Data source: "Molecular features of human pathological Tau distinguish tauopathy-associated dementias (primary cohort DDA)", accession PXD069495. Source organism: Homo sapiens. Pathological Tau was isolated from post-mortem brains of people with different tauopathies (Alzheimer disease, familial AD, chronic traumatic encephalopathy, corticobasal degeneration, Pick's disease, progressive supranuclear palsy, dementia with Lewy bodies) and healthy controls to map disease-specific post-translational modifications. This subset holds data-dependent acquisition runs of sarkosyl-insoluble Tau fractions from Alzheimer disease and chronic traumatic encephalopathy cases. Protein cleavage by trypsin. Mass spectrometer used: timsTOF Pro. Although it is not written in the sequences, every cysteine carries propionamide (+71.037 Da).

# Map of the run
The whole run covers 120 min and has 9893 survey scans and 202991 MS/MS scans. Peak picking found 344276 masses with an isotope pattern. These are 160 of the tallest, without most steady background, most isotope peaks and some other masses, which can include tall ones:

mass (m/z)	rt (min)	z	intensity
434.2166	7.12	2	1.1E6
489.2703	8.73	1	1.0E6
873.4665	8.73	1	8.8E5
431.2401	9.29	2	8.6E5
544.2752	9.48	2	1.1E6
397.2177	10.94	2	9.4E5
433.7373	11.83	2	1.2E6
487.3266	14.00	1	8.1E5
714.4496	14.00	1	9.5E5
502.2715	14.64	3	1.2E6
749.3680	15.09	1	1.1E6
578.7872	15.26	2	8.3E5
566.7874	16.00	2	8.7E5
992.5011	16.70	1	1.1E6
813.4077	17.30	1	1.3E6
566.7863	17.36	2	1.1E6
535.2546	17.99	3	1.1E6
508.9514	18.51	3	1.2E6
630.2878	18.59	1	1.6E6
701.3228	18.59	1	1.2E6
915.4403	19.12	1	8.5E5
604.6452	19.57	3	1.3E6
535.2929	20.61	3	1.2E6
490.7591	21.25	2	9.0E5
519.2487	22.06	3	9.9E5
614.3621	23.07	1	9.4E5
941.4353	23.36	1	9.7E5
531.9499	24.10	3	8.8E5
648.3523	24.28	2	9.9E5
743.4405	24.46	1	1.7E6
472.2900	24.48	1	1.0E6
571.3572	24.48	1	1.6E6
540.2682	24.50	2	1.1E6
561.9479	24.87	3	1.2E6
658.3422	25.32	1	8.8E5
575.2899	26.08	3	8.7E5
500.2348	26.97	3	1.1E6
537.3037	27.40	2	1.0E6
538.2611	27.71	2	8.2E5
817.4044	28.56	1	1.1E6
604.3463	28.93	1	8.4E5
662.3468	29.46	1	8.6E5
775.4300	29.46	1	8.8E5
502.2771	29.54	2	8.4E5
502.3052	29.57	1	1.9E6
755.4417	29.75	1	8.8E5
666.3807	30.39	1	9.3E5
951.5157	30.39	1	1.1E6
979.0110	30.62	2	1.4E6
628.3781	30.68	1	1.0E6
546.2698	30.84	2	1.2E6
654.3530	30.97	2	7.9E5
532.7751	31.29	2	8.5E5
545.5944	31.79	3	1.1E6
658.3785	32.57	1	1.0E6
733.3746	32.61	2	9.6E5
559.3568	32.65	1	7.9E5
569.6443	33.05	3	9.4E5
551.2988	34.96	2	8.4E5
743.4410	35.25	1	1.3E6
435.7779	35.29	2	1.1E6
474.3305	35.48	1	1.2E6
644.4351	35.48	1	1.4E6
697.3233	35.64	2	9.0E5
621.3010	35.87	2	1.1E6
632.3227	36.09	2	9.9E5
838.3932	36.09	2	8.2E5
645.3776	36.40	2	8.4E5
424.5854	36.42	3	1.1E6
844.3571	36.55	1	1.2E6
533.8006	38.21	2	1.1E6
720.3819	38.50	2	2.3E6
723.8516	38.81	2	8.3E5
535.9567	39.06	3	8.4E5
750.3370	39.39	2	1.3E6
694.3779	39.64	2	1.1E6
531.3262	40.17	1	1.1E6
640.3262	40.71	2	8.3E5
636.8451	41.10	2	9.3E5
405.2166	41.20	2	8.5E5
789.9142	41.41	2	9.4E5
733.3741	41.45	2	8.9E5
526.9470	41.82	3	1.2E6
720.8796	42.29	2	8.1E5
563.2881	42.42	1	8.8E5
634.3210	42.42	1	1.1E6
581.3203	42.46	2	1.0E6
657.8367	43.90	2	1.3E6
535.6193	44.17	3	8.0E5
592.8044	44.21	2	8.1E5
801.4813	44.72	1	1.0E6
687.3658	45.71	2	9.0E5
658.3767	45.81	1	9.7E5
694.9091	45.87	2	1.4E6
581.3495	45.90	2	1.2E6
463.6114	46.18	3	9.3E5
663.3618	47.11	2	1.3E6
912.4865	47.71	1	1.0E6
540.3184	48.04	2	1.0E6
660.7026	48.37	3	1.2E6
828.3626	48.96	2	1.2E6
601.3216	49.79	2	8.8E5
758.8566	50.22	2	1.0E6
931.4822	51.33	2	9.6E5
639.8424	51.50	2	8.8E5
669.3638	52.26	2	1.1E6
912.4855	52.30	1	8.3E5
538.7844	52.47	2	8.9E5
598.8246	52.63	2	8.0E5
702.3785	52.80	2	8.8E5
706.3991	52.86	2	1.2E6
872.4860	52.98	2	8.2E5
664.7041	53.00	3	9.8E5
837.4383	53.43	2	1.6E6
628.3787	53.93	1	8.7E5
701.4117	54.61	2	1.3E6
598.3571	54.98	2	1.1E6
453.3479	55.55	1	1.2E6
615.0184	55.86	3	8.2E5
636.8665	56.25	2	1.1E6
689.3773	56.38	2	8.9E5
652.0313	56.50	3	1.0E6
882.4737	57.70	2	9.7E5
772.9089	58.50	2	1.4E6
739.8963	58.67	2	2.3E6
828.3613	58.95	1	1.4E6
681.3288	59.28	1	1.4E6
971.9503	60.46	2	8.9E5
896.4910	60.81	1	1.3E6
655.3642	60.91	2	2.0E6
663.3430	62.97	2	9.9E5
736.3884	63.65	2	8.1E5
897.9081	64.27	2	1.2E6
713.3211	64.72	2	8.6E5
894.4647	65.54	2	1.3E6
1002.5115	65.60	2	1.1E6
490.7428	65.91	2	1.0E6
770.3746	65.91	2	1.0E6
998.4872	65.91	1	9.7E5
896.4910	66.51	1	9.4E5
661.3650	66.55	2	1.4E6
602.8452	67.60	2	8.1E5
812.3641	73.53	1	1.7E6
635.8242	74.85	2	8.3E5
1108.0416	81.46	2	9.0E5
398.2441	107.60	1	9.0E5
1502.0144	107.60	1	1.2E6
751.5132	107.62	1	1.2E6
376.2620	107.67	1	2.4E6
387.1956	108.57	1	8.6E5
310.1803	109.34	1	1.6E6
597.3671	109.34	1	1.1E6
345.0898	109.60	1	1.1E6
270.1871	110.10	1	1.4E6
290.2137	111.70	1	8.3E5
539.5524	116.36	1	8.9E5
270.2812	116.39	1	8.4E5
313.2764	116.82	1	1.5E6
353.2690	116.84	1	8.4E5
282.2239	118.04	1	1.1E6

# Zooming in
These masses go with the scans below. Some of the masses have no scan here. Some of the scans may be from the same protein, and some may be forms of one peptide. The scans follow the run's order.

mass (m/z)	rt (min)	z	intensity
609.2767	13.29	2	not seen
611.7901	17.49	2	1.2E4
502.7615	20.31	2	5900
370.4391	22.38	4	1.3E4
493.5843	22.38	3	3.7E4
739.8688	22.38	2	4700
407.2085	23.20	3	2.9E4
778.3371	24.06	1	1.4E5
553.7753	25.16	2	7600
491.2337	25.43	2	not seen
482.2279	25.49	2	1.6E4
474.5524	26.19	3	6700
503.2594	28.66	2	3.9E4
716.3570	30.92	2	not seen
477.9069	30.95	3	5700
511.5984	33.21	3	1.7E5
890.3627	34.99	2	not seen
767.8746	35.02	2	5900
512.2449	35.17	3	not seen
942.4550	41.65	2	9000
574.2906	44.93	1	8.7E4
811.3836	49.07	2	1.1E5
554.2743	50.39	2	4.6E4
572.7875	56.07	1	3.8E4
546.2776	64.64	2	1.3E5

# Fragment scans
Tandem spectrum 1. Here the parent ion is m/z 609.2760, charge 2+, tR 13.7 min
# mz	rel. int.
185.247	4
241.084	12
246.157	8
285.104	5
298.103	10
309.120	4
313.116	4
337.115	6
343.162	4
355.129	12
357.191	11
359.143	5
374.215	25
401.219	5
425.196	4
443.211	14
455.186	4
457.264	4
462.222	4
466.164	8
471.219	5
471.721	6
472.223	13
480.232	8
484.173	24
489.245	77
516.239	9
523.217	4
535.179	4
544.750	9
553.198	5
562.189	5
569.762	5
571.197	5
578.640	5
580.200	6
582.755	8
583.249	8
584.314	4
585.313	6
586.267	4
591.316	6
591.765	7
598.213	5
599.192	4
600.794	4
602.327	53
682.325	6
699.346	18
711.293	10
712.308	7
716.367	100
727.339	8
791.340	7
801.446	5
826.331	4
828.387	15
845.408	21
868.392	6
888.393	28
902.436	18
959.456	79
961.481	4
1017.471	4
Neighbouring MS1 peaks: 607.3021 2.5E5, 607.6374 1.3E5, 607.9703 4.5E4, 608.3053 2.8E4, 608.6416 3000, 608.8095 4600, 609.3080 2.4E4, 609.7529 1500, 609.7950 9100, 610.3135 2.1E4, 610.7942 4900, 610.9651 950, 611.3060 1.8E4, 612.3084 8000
Best hit: EEGGENLDQAR - very strong, 99%
From: Annexin A6 (ANXA6, P08133)
Fragment matches:
241.084: b2-H2O
246.157: y2
298.103: b3-H2O
343.162: int NLD
355.129: b4-H2O
357.191: y3-NH3
374.215: y3
443.211: y8-NH3++
471.219: y9-H2O++
471.721: y9-NH3++
472.223: y4-NH3
480.232: y9++
484.173: b5-H2O
489.245: y4
544.750: y10++
584.314: y5-H2O
598.213: b6-H2O
599.192: b6-NH3
602.327: y5
699.346: y6-NH3
711.293: b7-H2O
716.367: y6
826.331: b8-H2O
828.387: y7-NH3
845.408: y7
902.436: y8
959.456: y9

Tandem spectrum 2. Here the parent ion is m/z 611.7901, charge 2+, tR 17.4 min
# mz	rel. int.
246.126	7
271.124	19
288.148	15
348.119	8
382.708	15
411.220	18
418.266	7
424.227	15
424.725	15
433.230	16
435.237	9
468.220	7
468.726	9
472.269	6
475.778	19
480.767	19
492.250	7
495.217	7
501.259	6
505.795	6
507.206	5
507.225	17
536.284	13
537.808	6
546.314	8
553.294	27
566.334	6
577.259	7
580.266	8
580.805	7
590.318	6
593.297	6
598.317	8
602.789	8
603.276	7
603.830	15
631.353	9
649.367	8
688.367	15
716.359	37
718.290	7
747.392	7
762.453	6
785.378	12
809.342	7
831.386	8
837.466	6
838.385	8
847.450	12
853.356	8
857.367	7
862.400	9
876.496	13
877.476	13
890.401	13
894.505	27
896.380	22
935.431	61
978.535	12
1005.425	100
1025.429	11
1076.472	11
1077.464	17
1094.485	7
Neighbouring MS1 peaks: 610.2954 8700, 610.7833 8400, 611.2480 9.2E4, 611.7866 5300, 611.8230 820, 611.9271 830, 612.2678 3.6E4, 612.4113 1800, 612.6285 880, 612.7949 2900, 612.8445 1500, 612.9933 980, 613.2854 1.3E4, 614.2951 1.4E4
Best hit: MRPPAYCDAK - very strong, 99%
From: Annexin A6 (ANXA6, P08133)
Fragment matches:
271.124: b2-NH3
288.148: b2
468.220: y8++
507.225: y4
553.294: b5
602.789: precursor-H2O++
603.276: precursor-NH3++
688.367: a6
716.359: b6
718.290: int PPAYCD
838.385: y7
890.401: b7
935.431: y8
1005.425: b8
1076.472: b9

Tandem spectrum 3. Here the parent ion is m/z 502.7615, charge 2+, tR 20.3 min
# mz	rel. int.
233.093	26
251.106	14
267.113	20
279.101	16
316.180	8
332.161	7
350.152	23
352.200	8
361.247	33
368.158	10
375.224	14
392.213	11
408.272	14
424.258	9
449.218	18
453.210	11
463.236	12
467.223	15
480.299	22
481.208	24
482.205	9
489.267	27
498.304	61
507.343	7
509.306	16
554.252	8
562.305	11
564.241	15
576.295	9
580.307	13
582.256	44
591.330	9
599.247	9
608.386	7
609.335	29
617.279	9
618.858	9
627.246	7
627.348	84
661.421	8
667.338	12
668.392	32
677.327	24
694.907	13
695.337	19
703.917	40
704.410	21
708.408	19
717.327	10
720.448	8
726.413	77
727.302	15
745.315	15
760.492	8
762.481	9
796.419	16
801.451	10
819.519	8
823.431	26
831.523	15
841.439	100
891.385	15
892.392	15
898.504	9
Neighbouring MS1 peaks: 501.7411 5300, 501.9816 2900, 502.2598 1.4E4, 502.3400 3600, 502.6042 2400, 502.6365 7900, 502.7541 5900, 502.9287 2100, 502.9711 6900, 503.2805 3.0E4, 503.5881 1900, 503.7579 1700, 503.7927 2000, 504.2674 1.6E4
Best hit: YDVEHTIK - very strong, 99%
From: Annexin A6 (ANXA6, P08133)
Fragment matches:
251.106: a2
279.101: b2
352.200: int HTI
361.247: y3
368.158: int EHT
467.223: int VEHT
480.299: y4-H2O
481.208: int DVEH
498.304: y4
609.335: y5-H2O
627.348: y5
708.408: y6-H2O
726.413: y6
727.302: b6-H2O
745.315: b6
823.431: y7-H2O
841.439: y7

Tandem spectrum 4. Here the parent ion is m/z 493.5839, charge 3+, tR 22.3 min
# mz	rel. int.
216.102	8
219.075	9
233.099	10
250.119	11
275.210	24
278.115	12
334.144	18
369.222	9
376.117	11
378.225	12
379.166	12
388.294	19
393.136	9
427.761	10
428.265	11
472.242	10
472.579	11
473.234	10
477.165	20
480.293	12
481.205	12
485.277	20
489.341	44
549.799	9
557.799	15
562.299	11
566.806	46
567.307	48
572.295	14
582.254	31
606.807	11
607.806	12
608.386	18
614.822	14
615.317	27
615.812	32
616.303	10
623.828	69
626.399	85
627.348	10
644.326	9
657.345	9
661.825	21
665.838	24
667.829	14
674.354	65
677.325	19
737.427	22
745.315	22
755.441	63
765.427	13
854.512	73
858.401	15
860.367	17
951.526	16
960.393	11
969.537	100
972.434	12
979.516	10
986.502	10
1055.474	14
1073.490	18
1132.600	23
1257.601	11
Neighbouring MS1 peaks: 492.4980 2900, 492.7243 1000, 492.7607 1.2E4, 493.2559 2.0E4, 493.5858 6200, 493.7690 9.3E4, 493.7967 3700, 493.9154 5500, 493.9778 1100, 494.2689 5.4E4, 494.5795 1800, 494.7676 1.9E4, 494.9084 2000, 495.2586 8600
Best hit: MTNYDVEHTIKK - very strong, 99%
From: Annexin A6 (ANXA6, P08133)
Fragment matches:
233.099: b2
250.119: int NY-CO
275.210: y2
278.115: int NY
369.222: y6-H2O++
378.225: y6++
388.294: y3
427.761: y7++
428.265: y7++ M+1
480.293: int HTIK
481.205: int DVEH
485.277: y8++
489.341: y4
557.799: y9-H2O++
566.806: y9++
567.307: y9++ M+1
608.386: y5-H2O
614.822: y10-H2O++
615.317: y10-NH3++
623.828: y10++
626.399: y5
665.838: y11-NH3++
674.354: y11++
737.427: y6-H2O
755.441: y6
854.512: y7
951.526: y8-H2O
969.537: y8
1132.600: y9

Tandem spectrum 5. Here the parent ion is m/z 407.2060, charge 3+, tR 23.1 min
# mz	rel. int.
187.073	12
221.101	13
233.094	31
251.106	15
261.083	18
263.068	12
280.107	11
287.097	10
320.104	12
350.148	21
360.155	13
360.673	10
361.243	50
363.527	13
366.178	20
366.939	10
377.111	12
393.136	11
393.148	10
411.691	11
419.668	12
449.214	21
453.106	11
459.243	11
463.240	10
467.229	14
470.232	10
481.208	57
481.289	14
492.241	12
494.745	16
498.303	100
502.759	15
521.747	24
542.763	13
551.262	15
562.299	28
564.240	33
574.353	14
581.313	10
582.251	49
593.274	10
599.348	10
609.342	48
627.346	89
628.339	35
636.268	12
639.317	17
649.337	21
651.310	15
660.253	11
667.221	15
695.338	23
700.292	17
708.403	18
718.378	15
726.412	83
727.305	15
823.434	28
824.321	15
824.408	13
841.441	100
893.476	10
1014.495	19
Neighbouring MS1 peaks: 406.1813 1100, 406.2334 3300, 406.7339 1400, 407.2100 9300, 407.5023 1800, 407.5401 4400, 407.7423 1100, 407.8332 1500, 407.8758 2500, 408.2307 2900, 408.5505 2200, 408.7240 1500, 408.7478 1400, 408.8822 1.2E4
Relative to scan 3, this peptide measures about 215.09 Da heavier. Shared peaks include scan 3's y3, y4, y5, y6 and y7.
Best hit: TNYDVEHTIK - very strong, 99%
From: Annexin A6 (ANXA6, P08133)
Fragment matches:
361.243: y3
366.178: int VEH
498.303: y4
502.759: y8++
551.262: y9-NH3++
627.346: y5
708.403: y6-H2O
726.412: y6
823.434: y7-H2O
824.408: y7-NH3
841.441: y7

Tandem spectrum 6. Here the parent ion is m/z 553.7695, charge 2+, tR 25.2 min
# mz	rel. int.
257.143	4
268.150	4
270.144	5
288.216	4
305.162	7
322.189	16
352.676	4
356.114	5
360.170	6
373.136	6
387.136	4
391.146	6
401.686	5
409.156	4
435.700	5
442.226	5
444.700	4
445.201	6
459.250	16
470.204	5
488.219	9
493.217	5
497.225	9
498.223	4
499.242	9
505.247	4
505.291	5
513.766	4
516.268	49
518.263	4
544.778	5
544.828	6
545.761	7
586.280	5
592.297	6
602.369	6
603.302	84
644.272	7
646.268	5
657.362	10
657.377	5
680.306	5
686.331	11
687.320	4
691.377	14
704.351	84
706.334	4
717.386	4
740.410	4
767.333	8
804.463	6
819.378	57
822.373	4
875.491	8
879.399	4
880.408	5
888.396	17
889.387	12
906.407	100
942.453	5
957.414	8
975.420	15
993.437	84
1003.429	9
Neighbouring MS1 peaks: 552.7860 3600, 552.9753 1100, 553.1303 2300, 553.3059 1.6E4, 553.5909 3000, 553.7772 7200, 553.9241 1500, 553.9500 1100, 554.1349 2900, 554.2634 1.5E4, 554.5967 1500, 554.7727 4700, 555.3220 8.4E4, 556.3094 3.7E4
Best hit: LSSDTSGHFR - very strong, 99%
From: Annexin A6 (ANXA6, P08133)
Fragment matches:
270.144: b3-H2O
305.162: y2-NH3
322.189: y2
352.676: y6++
391.146: int SSDT
442.226: y3-NH3
444.700: y8-H2O++
445.201: y8-NH3++
459.250: y3
488.219: y9-H2O++
497.225: y9++
499.242: y4-NH3
516.268: y4
586.280: y5-NH3
603.302: y5
686.331: y6-H2O
687.320: y6-NH3
704.351: y6
767.333: b8-H2O
819.378: y7
888.396: y8-H2O
889.387: y8-NH3
906.407: y8
975.420: y9-H2O
993.437: y9

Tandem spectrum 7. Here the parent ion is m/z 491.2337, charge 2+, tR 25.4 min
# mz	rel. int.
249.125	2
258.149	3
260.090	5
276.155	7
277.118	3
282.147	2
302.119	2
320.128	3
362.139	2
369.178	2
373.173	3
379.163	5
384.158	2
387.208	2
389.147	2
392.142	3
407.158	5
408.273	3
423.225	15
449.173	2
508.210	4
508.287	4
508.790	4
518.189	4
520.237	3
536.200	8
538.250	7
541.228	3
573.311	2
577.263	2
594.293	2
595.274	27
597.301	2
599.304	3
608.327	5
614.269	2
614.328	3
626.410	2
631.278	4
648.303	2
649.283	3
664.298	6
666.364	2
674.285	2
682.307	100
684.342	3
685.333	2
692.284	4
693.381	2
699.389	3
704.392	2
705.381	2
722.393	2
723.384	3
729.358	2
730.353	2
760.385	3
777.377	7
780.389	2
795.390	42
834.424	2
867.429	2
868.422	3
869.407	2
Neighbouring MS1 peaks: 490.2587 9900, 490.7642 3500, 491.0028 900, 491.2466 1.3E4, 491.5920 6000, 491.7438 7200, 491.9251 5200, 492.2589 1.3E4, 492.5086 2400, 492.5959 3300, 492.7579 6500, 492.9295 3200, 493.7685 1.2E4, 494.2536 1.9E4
Best hit: GELSGDFEK - very strong, 99%
From: Annexin A6 (ANXA6, P08133)
Fragment matches:
249.125: int FE-CO
258.149: y2-H2O
260.090: int SGD
276.155: y2
277.118: int FE
282.147: b3-H2O
320.128: int GDF
369.178: b4-H2O
373.173: int LSGD
407.158: int SGDF
423.225: y3
520.237: y4-H2O
538.250: y4
541.228: b6-H2O
577.263: y5-H2O
595.274: y5
664.298: y6-H2O
682.307: y6
777.377: y7-H2O
795.390: y7

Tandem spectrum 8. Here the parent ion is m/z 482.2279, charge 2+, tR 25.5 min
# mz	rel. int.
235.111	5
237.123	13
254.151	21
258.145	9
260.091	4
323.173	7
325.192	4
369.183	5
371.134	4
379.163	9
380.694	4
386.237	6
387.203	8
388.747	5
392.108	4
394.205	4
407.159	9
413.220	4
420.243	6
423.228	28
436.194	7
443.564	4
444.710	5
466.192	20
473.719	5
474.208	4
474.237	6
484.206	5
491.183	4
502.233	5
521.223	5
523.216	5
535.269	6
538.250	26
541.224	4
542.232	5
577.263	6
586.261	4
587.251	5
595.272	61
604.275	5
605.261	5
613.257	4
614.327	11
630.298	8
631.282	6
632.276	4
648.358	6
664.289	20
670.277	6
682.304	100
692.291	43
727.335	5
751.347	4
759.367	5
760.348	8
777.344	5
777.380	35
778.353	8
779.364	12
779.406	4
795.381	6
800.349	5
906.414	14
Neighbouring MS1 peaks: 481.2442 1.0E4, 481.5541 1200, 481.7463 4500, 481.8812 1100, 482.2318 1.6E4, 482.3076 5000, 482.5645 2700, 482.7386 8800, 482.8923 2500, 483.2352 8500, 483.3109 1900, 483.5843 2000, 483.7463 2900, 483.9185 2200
Best hit: GE[Dehydrated]LSGDFEK - very weak, 35%; or GELS[Dehydrated]GDFEK - very weak, 30%
From: Annexin A6 (ANXA6, P08133), if the peptide is right
Fragment matches (best match):
254.151: a3
258.145: y2-H2O
369.183: b4
423.228: y3
444.710: y8-H2O++
473.719: precursor-NH3++
521.223: y4-NH3
523.216: b6-H2O
538.250: y4
541.224: b6
577.263: y5-H2O
595.272: y5
664.289: y6-H2O
670.277: b7-H2O
682.304: y6
777.380: y7-H2O
778.353: y7-NH3
795.381: y7
906.414: y8

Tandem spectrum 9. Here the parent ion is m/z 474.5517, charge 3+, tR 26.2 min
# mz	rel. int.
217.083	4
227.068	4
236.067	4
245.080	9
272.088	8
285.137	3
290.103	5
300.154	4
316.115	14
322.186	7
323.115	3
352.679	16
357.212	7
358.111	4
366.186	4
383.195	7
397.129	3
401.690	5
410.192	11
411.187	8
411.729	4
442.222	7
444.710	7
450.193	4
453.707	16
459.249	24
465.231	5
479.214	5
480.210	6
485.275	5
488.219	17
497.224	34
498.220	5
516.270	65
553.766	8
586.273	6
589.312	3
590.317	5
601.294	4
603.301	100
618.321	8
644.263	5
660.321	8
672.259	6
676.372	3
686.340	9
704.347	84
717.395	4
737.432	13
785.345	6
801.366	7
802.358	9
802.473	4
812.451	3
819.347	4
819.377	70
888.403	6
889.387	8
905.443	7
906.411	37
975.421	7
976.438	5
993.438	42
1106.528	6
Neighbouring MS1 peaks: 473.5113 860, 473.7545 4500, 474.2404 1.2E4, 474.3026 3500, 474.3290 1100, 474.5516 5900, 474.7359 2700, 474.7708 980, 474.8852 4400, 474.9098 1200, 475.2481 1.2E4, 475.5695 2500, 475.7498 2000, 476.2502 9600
Compared with scan 6, the neutral mass is about 315.11 Da heavier. The peaks in common include that scan's y4, y5, y6, y6++, y7, y8, y9 and y9++.
Best hit: EDALSSDTSGHFR - very strong, 99%
From: Annexin A6 (ANXA6, P08133)
Fragment matches:
217.083: a2
227.068: b2-H2O
245.080: b2
285.137: int HF
300.154: int DAL
316.115: b3
322.186: y2
352.679: y6++
410.192: y7++
411.187: b4-H2O
442.222: y3-NH3
453.707: y8++
459.249: y3
488.219: y9-H2O++
497.224: y9++
498.220: b5-H2O
516.270: y4
553.766: y10++
586.273: y5-NH3
603.301: y5
686.340: y6-H2O
704.347: y6
801.366: y7-H2O
802.358: y7-NH3
819.347: b8
819.377: y7
888.403: y8-H2O
889.387: y8-NH3
906.411: y8
993.438: y9
1106.528: y10

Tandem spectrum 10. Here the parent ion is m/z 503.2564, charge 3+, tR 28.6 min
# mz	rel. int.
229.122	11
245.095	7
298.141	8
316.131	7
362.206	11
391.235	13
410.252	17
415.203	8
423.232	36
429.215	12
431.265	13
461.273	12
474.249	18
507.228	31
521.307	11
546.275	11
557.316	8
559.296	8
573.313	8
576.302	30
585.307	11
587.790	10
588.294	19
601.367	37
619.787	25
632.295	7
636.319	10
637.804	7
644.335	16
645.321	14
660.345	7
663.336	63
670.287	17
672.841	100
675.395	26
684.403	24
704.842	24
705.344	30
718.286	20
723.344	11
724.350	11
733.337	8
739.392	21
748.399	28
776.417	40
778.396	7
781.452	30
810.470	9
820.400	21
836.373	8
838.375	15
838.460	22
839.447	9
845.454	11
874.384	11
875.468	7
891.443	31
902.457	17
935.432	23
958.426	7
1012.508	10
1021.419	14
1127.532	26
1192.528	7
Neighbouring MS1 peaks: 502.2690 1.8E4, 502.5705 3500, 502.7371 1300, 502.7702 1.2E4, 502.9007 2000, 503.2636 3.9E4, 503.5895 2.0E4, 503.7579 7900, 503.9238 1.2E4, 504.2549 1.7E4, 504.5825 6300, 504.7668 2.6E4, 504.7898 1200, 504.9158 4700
Compared with scan 2, this peptide measures about 285.18 Da heavier. Recurring here: that scan's y4, y7 and y8. Moved by the same mass: that scan's b5 to 838.460 (b8 here).
Best hit: VGLM[Oxidation]RPPAYCDAK - very strong, 98%
From: Annexin A6 (ANXA6, P08133)
Fragment matches:
507.228: y4
546.275: y9++
573.313: b5
587.790: y10-CH4SO++
588.294: b10++
619.787: y10++
670.287: y5
672.841: y12-CH4SO++
704.842: y12++
705.344: y12++ M+1
810.470: a8
838.375: y7
838.460: b8
935.432: y8

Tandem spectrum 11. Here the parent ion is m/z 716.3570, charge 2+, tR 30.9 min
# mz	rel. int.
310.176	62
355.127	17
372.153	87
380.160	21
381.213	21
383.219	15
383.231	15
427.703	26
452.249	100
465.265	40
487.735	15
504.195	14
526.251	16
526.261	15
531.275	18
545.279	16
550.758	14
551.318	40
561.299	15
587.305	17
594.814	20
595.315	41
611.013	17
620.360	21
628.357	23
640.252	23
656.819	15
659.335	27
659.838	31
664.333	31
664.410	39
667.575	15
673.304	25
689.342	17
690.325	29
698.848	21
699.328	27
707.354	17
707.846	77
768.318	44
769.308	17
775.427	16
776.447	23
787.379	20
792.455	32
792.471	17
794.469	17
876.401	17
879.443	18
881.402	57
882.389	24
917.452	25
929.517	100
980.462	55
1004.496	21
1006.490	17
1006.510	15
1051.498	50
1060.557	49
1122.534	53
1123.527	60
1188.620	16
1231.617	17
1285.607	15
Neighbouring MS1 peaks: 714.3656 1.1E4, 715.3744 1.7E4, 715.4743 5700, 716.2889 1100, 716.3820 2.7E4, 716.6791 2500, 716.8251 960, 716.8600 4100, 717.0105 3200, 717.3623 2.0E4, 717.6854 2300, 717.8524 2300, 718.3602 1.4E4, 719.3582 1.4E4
Best hit: NEQMHQLVAAYK - very strong, 99%
From: Annexin A6 (ANXA6, P08133)
Fragment matches:
310.176: y2
355.127: b3-NH3
372.153: b3
381.213: y3
452.249: y4
465.265: y8++
526.251: b9++
551.318: y5
594.814: y10++
640.252: b5
659.335: y11++
659.838: y11++ M+1
664.410: y6
707.354: precursor-H2O++
707.846: precursor-NH3++
768.318: b6
775.427: y7-NH3
792.455: y7
881.402: b7
929.517: y8
980.462: b8
1051.498: b9
1060.557: y9
1122.534: b10
1188.620: y10
1285.607: b11

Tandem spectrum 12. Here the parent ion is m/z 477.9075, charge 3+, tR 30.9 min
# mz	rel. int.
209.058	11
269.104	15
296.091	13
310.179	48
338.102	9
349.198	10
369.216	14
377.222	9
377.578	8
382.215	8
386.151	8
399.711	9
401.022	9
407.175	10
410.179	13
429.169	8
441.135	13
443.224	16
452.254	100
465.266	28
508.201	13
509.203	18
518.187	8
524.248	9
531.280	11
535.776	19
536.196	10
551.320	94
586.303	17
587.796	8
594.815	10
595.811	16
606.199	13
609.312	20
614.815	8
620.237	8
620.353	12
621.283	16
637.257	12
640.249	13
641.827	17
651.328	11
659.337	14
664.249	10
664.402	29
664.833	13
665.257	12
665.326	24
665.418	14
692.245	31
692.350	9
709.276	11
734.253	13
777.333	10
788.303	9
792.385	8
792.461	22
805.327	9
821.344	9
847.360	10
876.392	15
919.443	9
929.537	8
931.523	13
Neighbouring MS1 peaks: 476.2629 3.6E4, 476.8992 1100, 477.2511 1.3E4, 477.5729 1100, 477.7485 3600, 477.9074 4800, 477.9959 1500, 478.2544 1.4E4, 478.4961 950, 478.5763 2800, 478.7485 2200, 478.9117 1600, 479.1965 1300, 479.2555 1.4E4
Same neutral mass as scan 11, in a different charge state and at about the same time. Recurring here: that scan's y4, y5, y6, y7, y8, y8++, y10++ and y11++.
Best hit: NEQMHQLVAAYK - very strong, 99%
From: Annexin A6 (ANXA6, P08133)
Fragment matches:
310.179: y2
452.254: y4
465.266: y8++
551.320: y5
586.303: y10-NH3++
594.815: y10++
640.249: b5
659.337: y11++
664.402: y6
792.461: y7
929.537: y8

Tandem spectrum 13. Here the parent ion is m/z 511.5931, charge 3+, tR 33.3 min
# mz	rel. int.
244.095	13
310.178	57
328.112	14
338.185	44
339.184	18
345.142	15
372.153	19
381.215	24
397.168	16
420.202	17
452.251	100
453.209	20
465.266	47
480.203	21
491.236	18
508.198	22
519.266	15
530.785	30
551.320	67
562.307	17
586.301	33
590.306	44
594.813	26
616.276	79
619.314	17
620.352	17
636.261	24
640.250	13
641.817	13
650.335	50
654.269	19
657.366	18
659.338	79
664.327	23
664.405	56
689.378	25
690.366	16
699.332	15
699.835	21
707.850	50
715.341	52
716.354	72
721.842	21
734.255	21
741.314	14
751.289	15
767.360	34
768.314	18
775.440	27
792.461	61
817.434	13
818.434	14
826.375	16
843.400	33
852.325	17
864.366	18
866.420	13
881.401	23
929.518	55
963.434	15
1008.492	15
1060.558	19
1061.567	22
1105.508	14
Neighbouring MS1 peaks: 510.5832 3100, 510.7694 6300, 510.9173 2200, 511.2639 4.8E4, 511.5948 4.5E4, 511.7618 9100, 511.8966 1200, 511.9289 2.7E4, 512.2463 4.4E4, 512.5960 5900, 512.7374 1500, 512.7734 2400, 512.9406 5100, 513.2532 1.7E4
Compared with scan 12, the neutral mass is about 101.06 Da heavier. The peaks in common include that scan's y4, y5, y6, y7, y8, y8++, y10++ and y11++.
Best hit: TNEQMHQLVAAYK - very strong, 99%
From: Annexin A6 (ANXA6, P08133)
Fragment matches:
244.095: int NE
310.178: y2
328.112: b3-NH3
345.142: b3
372.153: int NEQ
381.215: y3
397.168: int QMH
452.251: y4
465.266: y8++
530.785: y9++
551.320: y5
586.301: y10-NH3++
594.813: y10++
650.335: y11-H2O++
659.338: y11++
664.405: y6
707.850: y12-NH3++
716.354: y12++
775.440: y7-NH3
792.461: y7
852.325: b7-NH3
929.518: y8
1060.558: y9
1061.567: y9 M+1
Looks chimeric with: VPHNAAVQVYDYR [z=3] - y2 338.185, y3 453.209, b5 519.266, b6 590.306, y4 616.276, b7 689.378, y5 715.341, b8 817.434, y6 843.400

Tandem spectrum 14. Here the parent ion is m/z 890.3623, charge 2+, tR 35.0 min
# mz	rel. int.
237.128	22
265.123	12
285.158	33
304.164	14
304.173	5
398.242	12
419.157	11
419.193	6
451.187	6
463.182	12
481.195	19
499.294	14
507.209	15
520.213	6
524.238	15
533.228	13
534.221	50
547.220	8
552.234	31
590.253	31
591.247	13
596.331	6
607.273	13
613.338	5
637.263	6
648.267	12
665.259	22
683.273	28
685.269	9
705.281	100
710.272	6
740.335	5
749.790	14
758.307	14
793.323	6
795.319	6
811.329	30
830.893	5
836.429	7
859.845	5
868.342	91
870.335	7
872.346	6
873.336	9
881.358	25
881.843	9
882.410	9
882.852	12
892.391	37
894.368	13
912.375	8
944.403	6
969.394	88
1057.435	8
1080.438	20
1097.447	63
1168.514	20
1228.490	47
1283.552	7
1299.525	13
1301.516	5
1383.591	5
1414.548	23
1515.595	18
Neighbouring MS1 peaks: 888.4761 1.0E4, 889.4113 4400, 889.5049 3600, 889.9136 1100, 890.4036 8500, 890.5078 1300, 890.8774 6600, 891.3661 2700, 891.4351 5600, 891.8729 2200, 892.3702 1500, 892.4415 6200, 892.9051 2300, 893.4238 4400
Best hit: TYTDAMQTYN[Deamidated]GNDER - very strong, 98%
From: Tetraspanin-7 (TSPAN7, P41732)
Fragment matches:
237.128: a2
265.123: b2
304.164: y2
419.157: int TDAM
419.193: y3
463.182: b4-H2O
481.195: b4
524.238: a5
533.228: y4
534.221: b5-H2O
552.234: b5
590.253: y5
665.259: b6-H2O
683.273: b6
705.281: y6
749.790: y13-NH3++
758.307: y13++
793.323: b7-H2O
811.329: b7
868.342: y7
881.358: precursor-H2O++
881.843: precursor-NH3++
894.368: b8-H2O
912.375: b8
969.394: y8
1057.435: b9-H2O
1080.438: y9-NH3
1097.447: y9
1228.490: y10
1299.525: y11
1414.548: y12
1515.595: y13

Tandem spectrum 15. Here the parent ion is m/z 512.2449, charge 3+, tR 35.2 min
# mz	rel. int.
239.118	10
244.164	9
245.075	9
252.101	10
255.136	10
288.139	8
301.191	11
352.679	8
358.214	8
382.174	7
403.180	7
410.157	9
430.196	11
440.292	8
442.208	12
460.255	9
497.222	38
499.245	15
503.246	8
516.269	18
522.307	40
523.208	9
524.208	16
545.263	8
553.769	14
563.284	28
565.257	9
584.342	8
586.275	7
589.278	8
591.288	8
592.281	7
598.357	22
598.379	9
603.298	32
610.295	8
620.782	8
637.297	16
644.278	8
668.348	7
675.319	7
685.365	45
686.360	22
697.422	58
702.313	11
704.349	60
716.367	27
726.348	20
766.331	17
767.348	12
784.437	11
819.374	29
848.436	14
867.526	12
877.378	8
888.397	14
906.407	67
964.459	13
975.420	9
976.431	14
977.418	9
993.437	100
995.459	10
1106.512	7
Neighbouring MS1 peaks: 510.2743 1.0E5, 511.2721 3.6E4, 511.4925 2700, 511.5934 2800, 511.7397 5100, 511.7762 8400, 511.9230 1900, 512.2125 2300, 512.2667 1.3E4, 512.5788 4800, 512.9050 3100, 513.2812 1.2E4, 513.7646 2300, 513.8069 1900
Compared with scan 9, the neutral mass is about 113.08 Da heavier. Shared peaks include that scan's y6, y6++, y7, y8, y9, y9++, y10 and y10++.
Best hit: LEDALSSDTSGHFR - very strong, 99%
From: Annexin A6 (ANXA6, P08133)
Fragment matches:
245.075: int ED
352.679: y6++
403.180: int LSSD
497.222: y9++
499.245: y4-NH3
516.269: y4
553.769: y10++
586.275: y5-NH3
589.278: y11++
603.298: y5
702.313: y13-H2O++
704.349: y6
819.374: y7
888.397: y8-H2O
906.407: y8
975.420: y9-H2O
993.437: y9
1106.512: y10

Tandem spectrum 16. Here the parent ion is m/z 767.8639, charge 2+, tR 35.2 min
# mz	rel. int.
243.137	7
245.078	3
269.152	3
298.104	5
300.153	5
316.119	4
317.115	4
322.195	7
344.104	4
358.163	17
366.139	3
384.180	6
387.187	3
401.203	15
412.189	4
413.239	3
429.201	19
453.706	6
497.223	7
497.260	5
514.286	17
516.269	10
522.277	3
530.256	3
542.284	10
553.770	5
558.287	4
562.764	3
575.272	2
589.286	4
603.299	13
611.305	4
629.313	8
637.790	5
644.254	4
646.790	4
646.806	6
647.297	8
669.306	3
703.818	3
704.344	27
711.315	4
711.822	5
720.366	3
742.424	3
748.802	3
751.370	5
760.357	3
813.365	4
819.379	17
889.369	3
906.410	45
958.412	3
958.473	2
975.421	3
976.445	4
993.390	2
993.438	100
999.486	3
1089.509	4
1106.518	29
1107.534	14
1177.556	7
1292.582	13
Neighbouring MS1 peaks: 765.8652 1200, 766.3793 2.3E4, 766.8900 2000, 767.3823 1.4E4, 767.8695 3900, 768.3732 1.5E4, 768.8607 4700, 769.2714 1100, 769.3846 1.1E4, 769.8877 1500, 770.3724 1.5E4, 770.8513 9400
Same neutral mass as scan 15, in a different charge state and at about the same time. The peaks in common include that scan's y6, y7, y8, y9, y9++, y10, y10++ and y11++.
Best hit: LEDALSSDTSGHFR - very strong, 99%
From: Annexin A6 (ANXA6, P08133)
Fragment matches:
243.137: b2
245.078: int ED
300.153: int DAL
358.163: b3
387.187: int DALS
401.203: a4
429.201: b4
453.706: y8++
497.223: y9++
514.286: a5
516.269: y4
542.284: b5
553.770: y10++
589.286: y11++
603.299: y5
611.305: b6-H2O
629.313: b6
637.790: y12-H2O++
646.790: y12++
704.344: y6
711.315: y13++
711.822: y13++ M+1
813.365: b8-H2O
819.379: y7
889.369: y8-NH3
906.410: y8
975.421: y9-H2O
993.438: y9
1089.509: y10-NH3
1106.518: y10
1177.556: y11
1292.582: y12

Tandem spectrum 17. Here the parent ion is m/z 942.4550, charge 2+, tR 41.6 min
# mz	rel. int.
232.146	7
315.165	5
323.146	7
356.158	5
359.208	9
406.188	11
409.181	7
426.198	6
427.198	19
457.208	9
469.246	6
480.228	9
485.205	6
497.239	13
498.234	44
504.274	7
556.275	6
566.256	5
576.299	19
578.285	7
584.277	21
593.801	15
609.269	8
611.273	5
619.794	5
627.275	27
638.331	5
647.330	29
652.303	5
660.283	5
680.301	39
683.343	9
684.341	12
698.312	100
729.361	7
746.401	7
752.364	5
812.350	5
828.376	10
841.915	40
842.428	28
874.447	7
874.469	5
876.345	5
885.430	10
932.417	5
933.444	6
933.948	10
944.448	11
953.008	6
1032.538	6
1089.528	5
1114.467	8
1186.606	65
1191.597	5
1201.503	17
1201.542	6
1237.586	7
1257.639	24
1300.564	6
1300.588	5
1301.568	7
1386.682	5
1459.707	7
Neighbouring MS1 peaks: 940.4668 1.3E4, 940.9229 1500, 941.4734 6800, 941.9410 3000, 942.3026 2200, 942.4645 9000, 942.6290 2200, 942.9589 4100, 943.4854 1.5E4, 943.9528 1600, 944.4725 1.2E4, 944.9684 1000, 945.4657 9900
Best hit: GGSPGAAEAPGSAQVAGLCGR - very strong, 99%
From: Amyloid beta precursor like protein 1 (APLP1, P51693)
Fragment matches:
356.158: b5
406.188: y3
409.181: b6-H2O
426.198: int PGAAE
427.198: b6
480.228: b7-H2O
497.239: int PGAAEA
498.234: b7
576.299: y5
593.801: y12++
609.269: b8-H2O
627.275: b8
647.330: y6
680.301: b9-H2O
698.312: b9
729.361: y15++
746.401: y7
841.915: y18++
874.447: y8
885.430: y19++
933.444: precursor-H2O++
933.948: precursor-NH3++
1032.538: y10
1186.606: y12
1237.586: b15
1257.639: y13
1386.682: y14

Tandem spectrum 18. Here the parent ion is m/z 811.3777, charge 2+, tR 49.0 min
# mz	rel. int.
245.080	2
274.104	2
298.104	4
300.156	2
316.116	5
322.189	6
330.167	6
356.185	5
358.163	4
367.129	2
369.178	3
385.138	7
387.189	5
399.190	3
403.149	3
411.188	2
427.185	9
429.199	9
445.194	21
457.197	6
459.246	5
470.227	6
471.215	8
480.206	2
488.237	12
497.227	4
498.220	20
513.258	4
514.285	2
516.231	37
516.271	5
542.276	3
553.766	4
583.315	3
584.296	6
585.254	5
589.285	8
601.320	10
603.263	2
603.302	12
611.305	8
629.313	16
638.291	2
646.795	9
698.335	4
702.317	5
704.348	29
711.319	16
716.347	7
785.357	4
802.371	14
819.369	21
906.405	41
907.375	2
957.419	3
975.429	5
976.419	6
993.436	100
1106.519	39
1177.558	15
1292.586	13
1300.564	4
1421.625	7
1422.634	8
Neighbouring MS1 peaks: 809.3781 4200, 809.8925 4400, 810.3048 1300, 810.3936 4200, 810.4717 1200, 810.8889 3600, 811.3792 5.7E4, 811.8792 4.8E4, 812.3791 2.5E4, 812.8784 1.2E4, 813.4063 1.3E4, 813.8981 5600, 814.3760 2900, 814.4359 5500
Compared with scan 16, the neutral mass is about 87.03 Da heavier. Recurring here: scan 16's y9++, y10, y10++, y11, y11++, y12, y12++ and y13++. Moved by the same mass: that scan's b2 to 330.167 (b3 here), b3 to 445.194 (b4 here), b4 to 516.231 (b5 here), b5 to 629.313 (b6 here), b6 to 716.347 (b7 here).
Best hit: SLEDALSSDTSGHFR - very strong, 99%
From: Annexin A6 (ANXA6, P08133)
Fragment matches:
298.104: int EDA-H2O
300.156: int DAL
316.116: int EDA
322.189: y2
330.167: b3
358.163: int LED
387.189: int DALS
427.185: b4-H2O
429.199: int LEDA
445.194: b4
459.246: y3
488.237: a5
497.227: y9++
498.220: b5-H2O
516.231: b5
516.271: y4
553.766: y10++
589.285: y11++
601.320: a6
603.302: y5
611.305: b6-H2O
629.313: b6
638.291: y12-NH3++
646.795: y12++
698.335: b7-H2O
702.317: y13-H2O++
704.348: y6
711.319: y13++
716.347: b7
802.371: precursor-H2O++
819.369: y7
906.405: y8
975.429: y9-H2O
976.419: y9-NH3
993.436: y9
1106.519: y10
1177.558: y11
1292.586: y12
1300.564: b13
1421.625: y13
1422.634: y13 M+1

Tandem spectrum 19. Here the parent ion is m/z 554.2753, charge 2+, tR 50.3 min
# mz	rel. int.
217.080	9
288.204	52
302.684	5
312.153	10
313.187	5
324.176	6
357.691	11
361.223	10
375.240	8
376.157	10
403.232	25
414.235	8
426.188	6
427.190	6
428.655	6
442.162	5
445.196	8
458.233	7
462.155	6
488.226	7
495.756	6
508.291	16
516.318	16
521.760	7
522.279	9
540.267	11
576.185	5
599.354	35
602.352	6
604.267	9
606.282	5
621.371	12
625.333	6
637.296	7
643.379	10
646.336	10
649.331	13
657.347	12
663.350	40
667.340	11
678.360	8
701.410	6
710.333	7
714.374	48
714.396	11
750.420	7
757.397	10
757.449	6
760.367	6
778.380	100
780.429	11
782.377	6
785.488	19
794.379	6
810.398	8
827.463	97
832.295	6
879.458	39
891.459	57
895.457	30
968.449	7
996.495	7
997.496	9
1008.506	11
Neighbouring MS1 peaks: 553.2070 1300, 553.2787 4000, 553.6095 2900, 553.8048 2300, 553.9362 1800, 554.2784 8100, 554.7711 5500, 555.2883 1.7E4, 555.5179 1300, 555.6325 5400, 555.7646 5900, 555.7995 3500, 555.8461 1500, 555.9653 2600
Best hit: SELDM[Oxidation]LDIR - very strong, 99%
From: Annexin A6 (ANXA6, P08133)
Fragment matches:
217.080: b2
288.204: y2
312.153: b3-H2O
376.157: int LDM[Oxidation]
403.232: y3
427.190: b4-H2O
445.196: b4
516.318: y4
599.354: y5-CH4SO
663.350: y5
760.367: y6-H2O
778.380: y6
827.463: y7-CH4SO
891.459: y7

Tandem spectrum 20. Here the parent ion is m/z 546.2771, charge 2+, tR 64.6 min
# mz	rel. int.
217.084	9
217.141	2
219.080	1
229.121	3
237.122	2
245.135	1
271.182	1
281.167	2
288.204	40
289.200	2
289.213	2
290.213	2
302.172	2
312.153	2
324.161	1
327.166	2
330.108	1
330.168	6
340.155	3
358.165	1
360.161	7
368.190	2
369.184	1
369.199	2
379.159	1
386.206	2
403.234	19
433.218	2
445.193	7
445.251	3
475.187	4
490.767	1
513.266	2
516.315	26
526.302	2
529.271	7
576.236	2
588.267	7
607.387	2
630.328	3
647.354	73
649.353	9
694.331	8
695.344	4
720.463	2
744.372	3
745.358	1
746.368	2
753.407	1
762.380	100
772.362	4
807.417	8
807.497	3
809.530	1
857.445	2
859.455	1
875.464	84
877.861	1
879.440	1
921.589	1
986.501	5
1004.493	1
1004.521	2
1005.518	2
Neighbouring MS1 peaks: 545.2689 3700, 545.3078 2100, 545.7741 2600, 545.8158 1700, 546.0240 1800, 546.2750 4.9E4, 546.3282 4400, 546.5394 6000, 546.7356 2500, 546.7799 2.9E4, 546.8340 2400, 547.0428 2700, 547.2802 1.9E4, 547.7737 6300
Against scan 19, this peptide measures about 16.00 Da lighter. The peaks in common include that scan's b2, b4, y2, y3 and y4. Shifted by that mass: that scan's y5 to 647.354, y6 to 762.380, y7 to 875.464.
Best hit: SELDMLDIR - very strong, 99%
From: Annexin A6 (ANXA6, P08133)
Fragment matches:
217.084: b2
229.121: int LD
245.135: int ML
271.182: y2-NH3
288.204: y2
302.172: a3
312.153: b3-H2O
330.168: b3
358.165: int ELD
360.161: int LDM
386.206: y3-NH3
403.234: y3
445.193: b4
475.187: int DMLD
516.315: y4
576.236: b5
630.328: y5-NH3
647.354: y5
744.372: y6-H2O
745.358: y6-NH3
762.380: y6
857.445: y7-H2O
875.464: y7
986.501: y8-H2O
1004.521: y8
1005.518: y8 M+1

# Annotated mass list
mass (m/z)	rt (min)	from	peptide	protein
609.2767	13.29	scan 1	EEGGENLDQAR	ANXA6
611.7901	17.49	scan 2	MRPPAYCDAK	ANXA6
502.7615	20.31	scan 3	YDVEHTIK	ANXA6
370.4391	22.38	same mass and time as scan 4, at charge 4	MTNYDVEHTIKK	ANXA6
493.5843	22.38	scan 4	MTNYDVEHTIKK	ANXA6
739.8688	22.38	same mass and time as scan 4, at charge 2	MTNYDVEHTIKK	ANXA6
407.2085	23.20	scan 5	TNYDVEHTIK	ANXA6
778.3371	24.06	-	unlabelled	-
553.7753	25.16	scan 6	LSSDTSGHFR	ANXA6
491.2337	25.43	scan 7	GELSGDFEK	ANXA6
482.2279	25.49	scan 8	GE[Dehydrated]LSGDFEK (only a guess)	ANXA6, if the peptide is right
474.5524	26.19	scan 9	EDALSSDTSGHFR	ANXA6
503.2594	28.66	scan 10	VGLM[Oxidation]RPPAYCDAK	ANXA6
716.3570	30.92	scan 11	NEQMHQLVAAYK	ANXA6
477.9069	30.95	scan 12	NEQMHQLVAAYK	ANXA6
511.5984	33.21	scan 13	TNEQMHQLVAAYK	ANXA6
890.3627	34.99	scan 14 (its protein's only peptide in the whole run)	TYTDAMQTYN[Deamidated]GNDER	TSPAN7 (rests on one peptide)
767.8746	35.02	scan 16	LEDALSSDTSGHFR	ANXA6
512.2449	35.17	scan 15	LEDALSSDTSGHFR	ANXA6
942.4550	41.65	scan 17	GGSPGAAEAPGSAQVAGLCGR	APLP1
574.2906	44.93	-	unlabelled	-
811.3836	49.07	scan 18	SLEDALSSDTSGHFR	ANXA6
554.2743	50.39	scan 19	SELDM[Oxidation]LDIR	ANXA6
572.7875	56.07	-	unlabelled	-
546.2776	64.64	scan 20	SELDMLDIR	ANXA6

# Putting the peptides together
- Scans 1, 2, 3, 4, 5, 6, 7, 9, 10, 11, 12, 13, 15, 16, 18, 19 and 20: 14 peptides of Annexin A6 (ANXA6, P08133). These scans cover residues 87-99, 123-135, 232-240, 282-290, 484-498, 510-520 and 569-580 of its 673 residues. Scan 8 may belong here too.